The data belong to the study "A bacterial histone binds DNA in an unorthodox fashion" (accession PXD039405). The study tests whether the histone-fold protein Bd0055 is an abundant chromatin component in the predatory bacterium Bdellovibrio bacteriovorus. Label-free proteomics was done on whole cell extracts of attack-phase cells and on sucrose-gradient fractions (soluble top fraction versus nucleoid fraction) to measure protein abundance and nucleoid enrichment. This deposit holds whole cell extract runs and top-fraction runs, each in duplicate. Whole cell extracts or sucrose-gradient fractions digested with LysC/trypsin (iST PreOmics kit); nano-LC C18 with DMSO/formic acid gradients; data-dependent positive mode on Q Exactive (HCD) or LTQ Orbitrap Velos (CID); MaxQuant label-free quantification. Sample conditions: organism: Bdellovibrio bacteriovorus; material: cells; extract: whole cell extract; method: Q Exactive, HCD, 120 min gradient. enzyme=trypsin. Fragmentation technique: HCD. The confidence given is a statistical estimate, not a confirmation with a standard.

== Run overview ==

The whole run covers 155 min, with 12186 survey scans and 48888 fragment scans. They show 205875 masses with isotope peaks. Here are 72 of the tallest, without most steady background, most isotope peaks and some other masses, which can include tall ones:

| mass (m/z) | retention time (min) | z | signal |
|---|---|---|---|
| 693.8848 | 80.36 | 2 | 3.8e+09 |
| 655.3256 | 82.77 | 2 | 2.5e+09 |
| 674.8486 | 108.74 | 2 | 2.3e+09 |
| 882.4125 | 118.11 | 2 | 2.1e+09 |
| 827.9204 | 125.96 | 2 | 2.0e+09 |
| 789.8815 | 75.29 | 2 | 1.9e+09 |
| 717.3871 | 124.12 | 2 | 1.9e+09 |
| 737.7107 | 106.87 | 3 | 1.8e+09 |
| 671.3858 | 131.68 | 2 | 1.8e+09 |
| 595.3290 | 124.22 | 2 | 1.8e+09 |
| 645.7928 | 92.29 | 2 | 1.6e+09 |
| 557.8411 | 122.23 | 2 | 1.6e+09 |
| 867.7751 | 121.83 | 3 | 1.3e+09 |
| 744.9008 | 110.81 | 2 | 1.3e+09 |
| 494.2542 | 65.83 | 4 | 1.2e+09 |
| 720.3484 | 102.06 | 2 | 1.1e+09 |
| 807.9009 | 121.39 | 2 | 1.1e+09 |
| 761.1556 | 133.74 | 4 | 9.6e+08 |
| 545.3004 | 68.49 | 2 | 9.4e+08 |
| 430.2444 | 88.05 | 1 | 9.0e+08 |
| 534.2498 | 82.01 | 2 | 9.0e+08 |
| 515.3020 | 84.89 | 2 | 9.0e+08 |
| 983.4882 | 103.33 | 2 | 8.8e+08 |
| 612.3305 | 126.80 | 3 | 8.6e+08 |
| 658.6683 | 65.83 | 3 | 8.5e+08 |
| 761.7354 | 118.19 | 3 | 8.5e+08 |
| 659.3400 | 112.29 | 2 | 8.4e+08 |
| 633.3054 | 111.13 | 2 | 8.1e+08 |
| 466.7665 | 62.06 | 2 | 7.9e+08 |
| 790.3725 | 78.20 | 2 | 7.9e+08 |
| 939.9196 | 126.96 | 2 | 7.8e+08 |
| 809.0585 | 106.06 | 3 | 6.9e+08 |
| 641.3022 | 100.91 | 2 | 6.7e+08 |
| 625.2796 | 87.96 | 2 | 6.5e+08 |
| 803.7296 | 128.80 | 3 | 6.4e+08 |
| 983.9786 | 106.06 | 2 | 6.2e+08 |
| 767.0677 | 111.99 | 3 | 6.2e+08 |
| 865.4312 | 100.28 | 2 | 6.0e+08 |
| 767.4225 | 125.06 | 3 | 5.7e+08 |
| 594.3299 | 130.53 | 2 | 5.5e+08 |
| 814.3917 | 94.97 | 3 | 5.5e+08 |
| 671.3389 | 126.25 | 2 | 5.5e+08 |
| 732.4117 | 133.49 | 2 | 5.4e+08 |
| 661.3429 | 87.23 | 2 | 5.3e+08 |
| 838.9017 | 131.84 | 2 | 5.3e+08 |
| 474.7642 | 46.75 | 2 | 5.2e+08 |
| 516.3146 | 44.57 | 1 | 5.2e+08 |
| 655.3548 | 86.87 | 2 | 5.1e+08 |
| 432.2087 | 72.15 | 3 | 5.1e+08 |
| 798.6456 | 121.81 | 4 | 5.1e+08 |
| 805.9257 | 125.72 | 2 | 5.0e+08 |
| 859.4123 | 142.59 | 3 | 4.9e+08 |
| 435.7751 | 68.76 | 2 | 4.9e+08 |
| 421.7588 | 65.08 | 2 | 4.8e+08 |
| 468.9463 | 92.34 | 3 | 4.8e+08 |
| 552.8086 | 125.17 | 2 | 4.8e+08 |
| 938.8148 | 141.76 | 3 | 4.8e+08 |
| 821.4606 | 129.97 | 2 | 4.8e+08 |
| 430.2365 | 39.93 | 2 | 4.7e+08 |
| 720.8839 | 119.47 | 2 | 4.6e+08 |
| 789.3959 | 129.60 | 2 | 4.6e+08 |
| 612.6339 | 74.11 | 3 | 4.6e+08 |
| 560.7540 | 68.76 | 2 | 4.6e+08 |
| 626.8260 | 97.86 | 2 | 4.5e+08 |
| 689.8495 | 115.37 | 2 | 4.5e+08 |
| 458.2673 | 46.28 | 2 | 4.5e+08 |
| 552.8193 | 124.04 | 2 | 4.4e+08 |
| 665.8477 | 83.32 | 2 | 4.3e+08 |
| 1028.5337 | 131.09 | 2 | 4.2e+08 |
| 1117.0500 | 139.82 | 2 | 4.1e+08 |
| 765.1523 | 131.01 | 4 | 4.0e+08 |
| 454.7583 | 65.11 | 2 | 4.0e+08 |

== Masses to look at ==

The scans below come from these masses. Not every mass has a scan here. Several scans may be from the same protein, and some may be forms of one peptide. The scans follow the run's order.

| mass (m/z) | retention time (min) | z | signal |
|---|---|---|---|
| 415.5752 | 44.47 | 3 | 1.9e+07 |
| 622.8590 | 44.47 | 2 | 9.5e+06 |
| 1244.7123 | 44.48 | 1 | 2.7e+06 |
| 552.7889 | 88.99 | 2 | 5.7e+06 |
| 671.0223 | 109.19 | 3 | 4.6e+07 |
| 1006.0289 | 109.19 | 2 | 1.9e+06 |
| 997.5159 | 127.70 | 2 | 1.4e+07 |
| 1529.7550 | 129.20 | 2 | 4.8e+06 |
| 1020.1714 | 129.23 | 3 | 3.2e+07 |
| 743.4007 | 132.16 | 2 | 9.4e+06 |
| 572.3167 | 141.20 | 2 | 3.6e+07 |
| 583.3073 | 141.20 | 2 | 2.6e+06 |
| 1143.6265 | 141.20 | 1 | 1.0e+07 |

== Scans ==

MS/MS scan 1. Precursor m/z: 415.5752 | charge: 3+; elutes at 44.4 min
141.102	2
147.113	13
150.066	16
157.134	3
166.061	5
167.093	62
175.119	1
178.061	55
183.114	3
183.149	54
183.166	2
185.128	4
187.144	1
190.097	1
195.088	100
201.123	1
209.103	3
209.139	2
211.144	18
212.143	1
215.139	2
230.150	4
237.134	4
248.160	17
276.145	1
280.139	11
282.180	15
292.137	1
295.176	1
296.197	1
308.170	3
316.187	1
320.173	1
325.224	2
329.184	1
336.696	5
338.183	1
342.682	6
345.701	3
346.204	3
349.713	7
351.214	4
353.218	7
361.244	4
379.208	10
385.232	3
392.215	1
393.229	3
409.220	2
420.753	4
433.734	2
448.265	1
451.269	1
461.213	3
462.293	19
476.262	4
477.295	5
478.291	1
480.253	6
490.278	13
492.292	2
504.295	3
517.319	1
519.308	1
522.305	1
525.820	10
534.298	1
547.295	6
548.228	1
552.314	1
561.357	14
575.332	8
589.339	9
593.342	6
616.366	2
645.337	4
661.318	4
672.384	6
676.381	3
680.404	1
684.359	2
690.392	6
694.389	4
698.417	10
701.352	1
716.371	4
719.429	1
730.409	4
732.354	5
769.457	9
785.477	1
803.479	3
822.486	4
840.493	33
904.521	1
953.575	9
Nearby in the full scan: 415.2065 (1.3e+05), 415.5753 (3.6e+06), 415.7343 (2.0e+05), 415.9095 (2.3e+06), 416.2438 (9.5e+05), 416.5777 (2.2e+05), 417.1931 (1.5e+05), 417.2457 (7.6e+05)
Call: GHPIAAHVTLTK
Conf.: 99%
Alternatives: none found
From: PhoH-like ATPase (phoH, Q6MPT0)
Fragment annotation:
  147.11 y1
  157.13 IA-CO internal
  167.09 a2
  183.11 VT-H2O internal
  183.15 PI-CO internal
  185.13 IA internal
  187.14 TL-CO internal
  195.09 b2
  201.12 VT internal
  209.10 AH internal
  209.14 HV-CO internal
  211.14 PI internal
  215.14 TL internal
  230.15 y2-H2O
  237.13 HV internal
  248.16 y2
  280.14 AAH internal
  282.18 PIA internal
  292.14 b3
  308.17 AHV internal
  316.19 TLT internal
  320.17 HVT-H2O internal
  338.18 HVT internal
  342.68 b7++
  349.71 y6++
  353.22 PIAA internal
  361.24 y3
  379.21 AAHV internal
  385.23 y7++
  392.22 b8++
  409.22 AHVT internal
  420.75 y8++
  433.73 b9-H2O++
  448.27 a5
  451.27 HVTL internal
  462.29 y4
  476.26 b5
  477.30 y9++
  490.28 b10-H2O++
  525.82 y10++
  547.30 b6
  561.36 y5
  680.40 y6-H2O
  684.36 b7
  698.42 y6
  769.46 y7
  822.49 y8-H2O
  840.49 y8
  953.58 y9

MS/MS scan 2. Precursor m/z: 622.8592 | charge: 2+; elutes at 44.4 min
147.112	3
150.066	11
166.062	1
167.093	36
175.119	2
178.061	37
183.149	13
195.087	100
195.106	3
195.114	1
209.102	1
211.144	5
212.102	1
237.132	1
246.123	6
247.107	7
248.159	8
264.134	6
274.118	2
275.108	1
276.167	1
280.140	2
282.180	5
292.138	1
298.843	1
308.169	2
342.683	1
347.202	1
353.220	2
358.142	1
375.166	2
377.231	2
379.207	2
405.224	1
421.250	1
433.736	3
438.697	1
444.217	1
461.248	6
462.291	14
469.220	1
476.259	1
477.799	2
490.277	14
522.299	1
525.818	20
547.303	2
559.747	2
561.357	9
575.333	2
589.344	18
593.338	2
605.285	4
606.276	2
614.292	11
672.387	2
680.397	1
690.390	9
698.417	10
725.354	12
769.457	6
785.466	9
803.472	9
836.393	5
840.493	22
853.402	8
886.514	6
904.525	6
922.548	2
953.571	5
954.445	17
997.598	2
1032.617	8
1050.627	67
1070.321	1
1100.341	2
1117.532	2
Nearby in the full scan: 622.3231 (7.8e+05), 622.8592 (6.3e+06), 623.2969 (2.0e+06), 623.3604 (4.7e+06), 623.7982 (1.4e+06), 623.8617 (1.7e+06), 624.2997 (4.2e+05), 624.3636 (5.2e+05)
Same neutral mass as scan 1, in a different charge state and at about the same time. Recurring here: scan 1's y2, y4, y5, y6, y7, y8, y9 and y10++.
Call: GHPIAAHVTLTK
Conf.: 99%
Alternatives: none found
From: PhoH-like ATPase (phoH, Q6MPT0)
Fragment annotation:
  147.11 y1
  167.09 a2
  183.15 PI-CO internal
  195.09 b2
  209.10 AH internal
  211.14 PI internal
  237.13 HV internal
  248.16 y2
  280.14 AAH internal
  282.18 PIA internal
  292.14 b3
  308.17 AHV internal
  342.68 b7++
  353.22 PIAA internal
  377.23 a4
  379.21 AAHV internal
  405.22 b4
  433.74 b9-H2O++
  462.29 y4
  476.26 b5
  490.28 b10-H2O++
  525.82 y10++
  547.30 b6
  561.36 y5
  589.34 PIAAHV internal
  680.40 y6-H2O
  698.42 y6
  769.46 y7
  840.49 y8
  953.57 y9
  1032.62 y10-H2O
  1050.63 y10

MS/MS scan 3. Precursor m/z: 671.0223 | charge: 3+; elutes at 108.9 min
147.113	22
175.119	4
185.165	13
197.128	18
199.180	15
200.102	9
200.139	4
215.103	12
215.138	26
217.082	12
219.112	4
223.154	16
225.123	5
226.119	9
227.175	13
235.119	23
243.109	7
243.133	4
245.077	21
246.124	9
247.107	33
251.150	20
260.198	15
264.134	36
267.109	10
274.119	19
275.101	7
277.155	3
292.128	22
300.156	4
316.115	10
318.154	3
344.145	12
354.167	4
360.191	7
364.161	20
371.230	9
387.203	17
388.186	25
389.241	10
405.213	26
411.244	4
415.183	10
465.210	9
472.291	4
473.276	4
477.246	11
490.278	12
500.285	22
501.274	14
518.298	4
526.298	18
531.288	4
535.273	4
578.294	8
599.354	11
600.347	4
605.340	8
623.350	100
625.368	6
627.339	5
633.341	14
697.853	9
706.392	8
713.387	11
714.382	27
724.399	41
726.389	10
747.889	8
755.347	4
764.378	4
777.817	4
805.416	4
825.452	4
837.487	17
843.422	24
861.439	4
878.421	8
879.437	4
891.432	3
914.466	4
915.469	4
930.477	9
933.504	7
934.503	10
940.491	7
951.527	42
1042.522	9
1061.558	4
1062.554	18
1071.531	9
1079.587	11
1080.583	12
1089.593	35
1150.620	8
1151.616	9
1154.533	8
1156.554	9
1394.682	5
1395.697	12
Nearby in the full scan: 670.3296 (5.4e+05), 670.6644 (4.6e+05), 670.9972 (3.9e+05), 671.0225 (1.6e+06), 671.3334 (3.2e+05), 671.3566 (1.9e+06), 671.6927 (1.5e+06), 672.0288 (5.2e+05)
Call: QYLIVDEAQNLTPHEIK
Conf.: 99%
Alternatives: none found
From: PhoH-like ATPase (phoH, Q6MPT0)
Fragment annotation:
  147.11 y1
  197.13 LT-H2O internal
  199.18 LI-CO internal
  200.10 AQ internal
  215.10 VD internal
  215.14 LT internal
  225.12 EI-H2O internal
  227.18 LI internal
  235.12 PH internal
  243.11 QN internal
  243.13 EI internal
  245.08 DE internal
  260.20 y2
  264.13 a2
  267.11 HE internal
  274.12 b2-H2O
  275.10 b2-NH3
  277.16 YL internal
  292.13 b2
  316.12 DEA internal
  344.15 VDE internal
  364.16 PHE internal
  371.23 y3-H2O
  387.20 b3-H2O
  388.19 b3-NH3
  389.24 y3
  405.21 b3
  415.18 VDEA internal
  465.21 TPHE internal
  477.25 PHEI internal
  500.29 b4-H2O
  501.27 b4-NH3
  518.30 b4
  526.30 y4
  531.29 y9-H2O++
  599.35 b5-H2O
  600.35 b5-NH3
  605.34 y5-H2O
  623.35 y5
  697.85 y12++
  706.39 y6-H2O
  714.38 b6-H2O
  724.40 y6
  837.49 y7
  843.42 b7-H2O
  861.44 b7
  914.47 b8-H2O
  915.47 b8-H2O M+1
  933.50 y8-H2O
  934.50 y8-NH3
  951.53 y8
  1042.52 b9-H2O
  1062.55 y9-NH3
  1079.59 y9
  1080.58 y9 M+1
  1150.62 y10
  1151.62 y10 M+1
  1156.55 b10-H2O
  1394.68 y12
Apparently also in the isolation window: SEYNTSASVMDVLSDHVR, charge 3, m/z 670.65; its peaks: y1 175.12, b2 217.08, y3 411.24, y6 726.39, y7 825.45, y8 940.49, y9 1071.53

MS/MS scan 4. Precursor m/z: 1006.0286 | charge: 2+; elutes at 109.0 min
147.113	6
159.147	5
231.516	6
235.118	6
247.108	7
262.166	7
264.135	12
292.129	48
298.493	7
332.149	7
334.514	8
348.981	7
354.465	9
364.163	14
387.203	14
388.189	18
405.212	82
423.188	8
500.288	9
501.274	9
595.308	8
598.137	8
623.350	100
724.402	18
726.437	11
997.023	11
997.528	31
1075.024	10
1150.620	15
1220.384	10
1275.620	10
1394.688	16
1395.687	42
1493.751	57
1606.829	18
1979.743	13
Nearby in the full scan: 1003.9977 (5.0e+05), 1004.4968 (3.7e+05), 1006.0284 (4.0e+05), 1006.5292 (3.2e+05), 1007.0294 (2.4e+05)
The same neutral mass as scan 3, in a different charge state and at about the same time. Recurring here: that scan's b2, b3, y1, y5, y6, y10 and y12.
Call: QYLIVDEAQNLTPHEIK
Conf.: 99%
Alternatives: none found
From: PhoH-like ATPase (phoH, Q6MPT0)
Fragment annotation:
  147.11 y1
  235.12 PH internal
  264.14 a2
  292.13 b2
  364.16 PHE internal
  387.20 b3-H2O
  388.19 b3-NH3
  405.21 b3
  500.29 b4-H2O
  501.27 b4-NH3
  623.35 y5
  724.40 y6
  997.02 parent-H2O++
  1150.62 y10
  1394.69 y12
  1493.75 y13
  1606.83 y14

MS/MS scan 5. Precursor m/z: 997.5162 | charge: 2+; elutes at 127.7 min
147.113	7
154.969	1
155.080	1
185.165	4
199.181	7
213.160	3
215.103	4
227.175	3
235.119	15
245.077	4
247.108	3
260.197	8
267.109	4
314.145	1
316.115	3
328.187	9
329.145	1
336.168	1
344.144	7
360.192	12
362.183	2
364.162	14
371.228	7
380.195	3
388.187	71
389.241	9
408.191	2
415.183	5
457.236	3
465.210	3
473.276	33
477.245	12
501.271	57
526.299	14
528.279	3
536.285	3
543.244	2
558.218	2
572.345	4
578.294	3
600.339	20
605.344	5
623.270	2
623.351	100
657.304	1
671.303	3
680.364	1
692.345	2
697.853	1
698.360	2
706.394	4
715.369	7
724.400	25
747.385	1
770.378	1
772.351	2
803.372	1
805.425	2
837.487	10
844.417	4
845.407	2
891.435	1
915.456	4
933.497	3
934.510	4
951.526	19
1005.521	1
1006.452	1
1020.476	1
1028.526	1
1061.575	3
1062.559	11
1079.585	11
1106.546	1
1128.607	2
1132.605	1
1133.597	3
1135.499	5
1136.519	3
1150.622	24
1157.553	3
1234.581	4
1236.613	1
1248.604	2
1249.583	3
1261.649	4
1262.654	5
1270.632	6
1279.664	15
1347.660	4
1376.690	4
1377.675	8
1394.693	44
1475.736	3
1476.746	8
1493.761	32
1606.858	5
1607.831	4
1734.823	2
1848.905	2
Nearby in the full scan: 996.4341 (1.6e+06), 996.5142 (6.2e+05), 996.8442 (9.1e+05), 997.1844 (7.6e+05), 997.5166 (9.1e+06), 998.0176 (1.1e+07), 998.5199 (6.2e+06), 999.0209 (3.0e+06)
Compared with scan 4, this peptide measures about 17.02 Da lighter. Shared peaks include scan 4's y1, y5, y6, y10, y12, y13 and y14. Shifted by that mass: scan 4's b3 to 388.19.
Call: (-17.03)-QYLIVDEAQNLTPHEIK
Conf.: 99%
Alternatives: none found
From: PhoH-like ATPase (phoH, Q6MPT0)
Fragment annotation:
  147.11 y1
  185.17 IV-CO internal
  199.18 LI-CO internal
  213.16 IV internal
  215.10 VD internal
  227.18 LI internal
  235.12 PH internal
  245.08 DE internal
  247.11 a2
  260.20 y2
  267.11 HE internal
  314.15 AQN internal
  316.12 DEA internal
  328.19 IVD internal
  329.15 EAQ internal
  336.17 TPH internal
  344.14 VDE internal
  360.19 a3
  362.18 HEI-H2O internal
  364.16 PHE internal
  371.23 y3-H2O
  380.20 HEI internal
  388.19 b3
  389.24 y3
  415.18 VDEA internal
  465.21 TPHE internal
  473.28 a4
  477.25 PHEI internal
  501.27 b4
  526.30 y4
  572.35 a5
  600.34 b5
  605.34 y5-H2O
  623.35 y5
  697.85 y12++
  706.39 y6-H2O
  715.37 b6
  724.40 y6
  747.39 y13++
  837.49 y7
  844.42 b7
  951.53 y8
  1061.58 y9-H2O
  1062.56 y9-NH3
  1079.59 y9
  1132.61 y10-H2O
  1133.60 y10-NH3
  1150.62 y10
  1157.55 b10
  1261.65 y11-H2O
  1262.65 y11-H2O M+1
  1270.63 b11
  1279.66 y11
  1376.69 y12-H2O
  1377.68 y12-NH3
  1394.69 y12
  1476.75 y13-NH3
  1493.76 y13
  1606.86 y14
  1734.82 b15

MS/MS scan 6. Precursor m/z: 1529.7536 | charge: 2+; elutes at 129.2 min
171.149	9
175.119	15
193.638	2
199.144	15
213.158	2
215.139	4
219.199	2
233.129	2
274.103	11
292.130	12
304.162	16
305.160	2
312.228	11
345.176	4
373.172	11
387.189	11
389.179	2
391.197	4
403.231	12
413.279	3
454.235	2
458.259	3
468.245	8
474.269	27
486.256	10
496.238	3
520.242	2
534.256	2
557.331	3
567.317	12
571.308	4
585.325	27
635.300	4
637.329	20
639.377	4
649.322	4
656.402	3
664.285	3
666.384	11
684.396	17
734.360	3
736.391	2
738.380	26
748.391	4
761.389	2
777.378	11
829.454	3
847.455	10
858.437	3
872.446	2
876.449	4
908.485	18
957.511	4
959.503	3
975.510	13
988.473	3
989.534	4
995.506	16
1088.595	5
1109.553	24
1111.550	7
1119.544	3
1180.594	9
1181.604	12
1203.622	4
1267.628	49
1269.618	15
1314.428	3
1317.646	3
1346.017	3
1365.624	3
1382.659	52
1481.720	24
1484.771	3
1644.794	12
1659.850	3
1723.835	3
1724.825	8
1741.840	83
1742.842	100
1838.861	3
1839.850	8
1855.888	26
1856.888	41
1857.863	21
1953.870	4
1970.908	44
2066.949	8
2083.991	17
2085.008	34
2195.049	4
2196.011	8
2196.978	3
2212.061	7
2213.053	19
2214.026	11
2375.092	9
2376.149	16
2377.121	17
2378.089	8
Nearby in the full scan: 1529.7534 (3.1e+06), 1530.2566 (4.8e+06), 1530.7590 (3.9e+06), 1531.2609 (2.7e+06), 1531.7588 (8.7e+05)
Call: VVLTGDVYQIDNPYVDSANSGLTYAVER
Conf.: 99%
Alternatives: none found
From: PhoH-like ATPase (phoH, Q6MPT0)
Fragment annotation:
  171.15 a2
  175.12 y1
  199.14 b2
  213.16 VL internal
  215.14 LT internal
  274.10 TGD internal
  292.13 YQ internal
  304.16 y2
  312.23 b3
  373.17 TGDV internal
  387.19 LTGD internal
  391.20 VYQ internal
  403.23 y3
  413.28 b4
  474.27 y4
  520.24 YQID internal
  557.33 a6
  567.32 b6-H2O
  585.33 b6
  637.33 y5
  656.40 a7
  666.38 b7-H2O
  684.40 b7
  738.38 y6
  829.45 b8-H2O
  847.46 b8
  908.49 y8
  957.51 b9-H2O
  975.51 b9
  995.51 y9
  1088.60 b10
  1109.55 y10
  1180.59 y11
  1181.60 y11 M+1
  1203.62 b11
  1267.63 y12
  1365.62 y13-NH3
  1382.66 y13
  1481.72 y14
  1644.79 y15
  1659.85 b15-NH3
  1723.84 y16-H2O
  1724.83 y16-NH3
  1741.84 y16
  1742.84 y16 M+1
  1838.86 y17-NH3
  1855.89 y17
  1856.89 y17 M+1
  1953.87 y18-NH3
  1970.91 y18
  2066.95 y19-NH3
  2083.99 y19
  2085.01 y19 M+1
  2195.05 y20-NH3
  2212.06 y20
  2213.05 y20 M+1
  2375.09 y21

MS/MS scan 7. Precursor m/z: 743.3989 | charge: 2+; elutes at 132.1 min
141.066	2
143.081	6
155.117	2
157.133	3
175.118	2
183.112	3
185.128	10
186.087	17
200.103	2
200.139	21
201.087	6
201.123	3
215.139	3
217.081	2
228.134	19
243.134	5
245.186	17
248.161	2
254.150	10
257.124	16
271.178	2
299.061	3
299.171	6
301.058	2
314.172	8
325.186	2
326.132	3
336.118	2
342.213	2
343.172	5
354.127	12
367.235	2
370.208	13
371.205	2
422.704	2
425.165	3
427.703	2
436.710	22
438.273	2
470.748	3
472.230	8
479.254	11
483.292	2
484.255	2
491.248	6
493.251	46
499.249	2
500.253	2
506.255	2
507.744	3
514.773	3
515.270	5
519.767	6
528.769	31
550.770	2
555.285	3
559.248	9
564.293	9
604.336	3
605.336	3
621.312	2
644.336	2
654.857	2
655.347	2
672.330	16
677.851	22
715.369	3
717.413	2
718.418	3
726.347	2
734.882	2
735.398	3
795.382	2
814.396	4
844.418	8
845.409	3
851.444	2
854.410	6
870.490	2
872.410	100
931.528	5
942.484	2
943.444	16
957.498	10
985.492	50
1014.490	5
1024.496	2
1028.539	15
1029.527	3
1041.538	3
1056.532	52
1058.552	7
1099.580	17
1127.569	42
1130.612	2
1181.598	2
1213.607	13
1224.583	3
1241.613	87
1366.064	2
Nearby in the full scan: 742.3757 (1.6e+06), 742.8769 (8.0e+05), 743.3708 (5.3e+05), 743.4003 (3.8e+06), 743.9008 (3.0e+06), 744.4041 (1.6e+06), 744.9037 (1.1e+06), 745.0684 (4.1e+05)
Call: GERSELAELAANIL
Conf.: 99%
Alternatives: none found
From: PhoH-like ATPase (phoH, Q6MPT0)
Fragment annotation:
  143.08 AA internal
  157.13 LA-CO internal
  185.13 LA internal
  186.09 AN internal
  200.14 NI-CO internal
  201.09 AE internal
  215.14 EL-CO internal
  217.08 SE internal
  228.13 NI internal
  243.13 EL internal
  245.19 y2
  257.12 AAN internal
  299.17 ANI internal
  314.17 ELA internal
  343.17 b3
  370.21 LAAN internal
  427.70 b8-H2O++
  436.71 b8++
  493.25 b9++
  519.77 b10-H2O++
  528.77 b10++
  555.29 b11-H2O++
  559.25 b5
  564.29 b11++
  621.31 b12++
  644.34 a6
  672.33 b6
  677.85 b13++
  726.35 b7-NH3
  734.88 parent-NH3++
  844.42 a8
  872.41 b8
  957.50 a9
  985.49 b9
  1028.54 a10
  1056.53 b10
  1099.58 a11
  1127.57 b11
  1224.58 b12-NH3
  1241.61 b12

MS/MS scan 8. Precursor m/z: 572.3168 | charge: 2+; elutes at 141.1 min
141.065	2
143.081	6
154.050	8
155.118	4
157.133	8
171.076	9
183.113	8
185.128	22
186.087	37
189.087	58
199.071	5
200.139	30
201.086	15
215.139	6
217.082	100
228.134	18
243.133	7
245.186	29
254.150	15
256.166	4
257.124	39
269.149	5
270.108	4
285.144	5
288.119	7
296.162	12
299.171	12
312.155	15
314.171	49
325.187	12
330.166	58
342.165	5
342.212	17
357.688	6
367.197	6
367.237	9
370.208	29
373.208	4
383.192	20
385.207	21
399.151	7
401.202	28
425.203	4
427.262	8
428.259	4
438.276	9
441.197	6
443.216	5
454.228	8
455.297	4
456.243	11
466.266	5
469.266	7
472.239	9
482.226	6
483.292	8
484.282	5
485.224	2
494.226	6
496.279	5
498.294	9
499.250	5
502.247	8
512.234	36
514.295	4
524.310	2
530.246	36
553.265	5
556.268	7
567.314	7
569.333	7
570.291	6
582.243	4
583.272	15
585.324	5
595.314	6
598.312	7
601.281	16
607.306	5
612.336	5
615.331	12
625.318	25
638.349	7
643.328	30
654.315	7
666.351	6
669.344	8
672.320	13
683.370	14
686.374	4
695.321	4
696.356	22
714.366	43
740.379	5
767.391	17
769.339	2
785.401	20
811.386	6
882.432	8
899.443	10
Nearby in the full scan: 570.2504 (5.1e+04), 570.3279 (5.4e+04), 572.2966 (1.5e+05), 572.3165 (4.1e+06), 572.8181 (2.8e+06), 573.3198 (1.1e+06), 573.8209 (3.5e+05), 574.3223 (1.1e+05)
Compared with scan 7, this peptide measures about 342.16 Da lighter. Shared peaks include that scan's y2. Shifted by that mass: scan 7's b5 to 217.08 (b2 here), b6 to 330.17 (b3 here), b8 to 530.25 (b5 here), b9 to 643.33 (b6 here), b10 to 714.37 (b7 here).
Call: SELAELAANIL
Conf.: 99%
Alternatives: none found
From: PhoH-like ATPase (phoH, Q6MPT0)
Fragment annotation:
  143.08 AA internal
  157.13 LA-CO internal
  185.13 LA internal
  186.09 AN internal
  189.09 a2
  199.07 b2-H2O
  200.14 NI-CO internal
  201.09 AE internal
  215.14 EL-CO internal
  217.08 b2
  228.13 NI internal
  243.13 EL internal
  245.19 y2
  256.17 LAA internal
  257.12 AAN internal
  296.16 ELA-H2O internal
  299.17 ANI internal
  312.16 b3-H2O
  314.17 ELA internal
  330.17 b3
  370.21 LAAN internal
  373.21 a4
  383.19 b4-H2O
  385.21 AELA internal
  401.20 b4
  443.22 ELAE internal
  502.25 a5
  512.23 b5-H2O
  530.25 b5
  615.33 a6
  625.32 b6-H2O
  643.33 b6
  686.37 a7
  696.36 b7-H2O
  714.37 b7
  767.39 b8-H2O
  785.40 b8
  899.44 b9

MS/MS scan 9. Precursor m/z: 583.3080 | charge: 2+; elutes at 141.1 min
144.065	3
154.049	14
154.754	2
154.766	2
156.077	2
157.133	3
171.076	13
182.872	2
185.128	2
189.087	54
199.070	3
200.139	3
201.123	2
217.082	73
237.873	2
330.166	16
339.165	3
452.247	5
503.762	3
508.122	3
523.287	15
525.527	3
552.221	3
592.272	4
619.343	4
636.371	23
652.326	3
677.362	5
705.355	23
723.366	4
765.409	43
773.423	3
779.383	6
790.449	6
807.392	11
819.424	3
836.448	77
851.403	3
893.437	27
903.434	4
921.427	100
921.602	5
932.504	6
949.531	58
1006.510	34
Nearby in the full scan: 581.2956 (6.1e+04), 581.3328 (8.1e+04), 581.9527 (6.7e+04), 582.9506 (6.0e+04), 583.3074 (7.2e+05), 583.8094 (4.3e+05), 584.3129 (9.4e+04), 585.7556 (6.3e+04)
Call: none found

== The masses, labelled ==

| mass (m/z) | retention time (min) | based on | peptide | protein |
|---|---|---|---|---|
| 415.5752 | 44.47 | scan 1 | GHPIAAHVTLTK | phoH |
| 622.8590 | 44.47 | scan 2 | GHPIAAHVTLTK | phoH |
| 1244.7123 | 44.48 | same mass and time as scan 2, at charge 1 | GHPIAAHVTLTK | phoH |
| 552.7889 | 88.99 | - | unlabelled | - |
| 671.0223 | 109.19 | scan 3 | QYLIVDEAQNLTPHEIK | phoH |
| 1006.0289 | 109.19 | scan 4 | QYLIVDEAQNLTPHEIK | phoH |
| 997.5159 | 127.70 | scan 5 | (-17.03)-QYLIVDEAQNLTPHEIK | phoH |
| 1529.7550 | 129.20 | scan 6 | VVLTGDVYQIDNPYVDSANSGLTYAVER | phoH |
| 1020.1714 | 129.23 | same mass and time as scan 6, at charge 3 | VVLTGDVYQIDNPYVDSANSGLTYAVER | phoH |
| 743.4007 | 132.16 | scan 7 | GERSELAELAANIL | phoH |
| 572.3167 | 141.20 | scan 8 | SELAELAANIL | phoH |
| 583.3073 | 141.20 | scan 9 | unlabelled | - |
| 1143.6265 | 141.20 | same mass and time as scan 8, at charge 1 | SELAELAANIL | phoH |

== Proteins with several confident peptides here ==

- Scans 1, 2, 3, 4, 5, 6, 7 and 8: 5 peptides of PhoH-like ATPase (phoH, Q6MPT0). These scans cover residues 364-380, 392-419 and 422-447 of its 447 residues.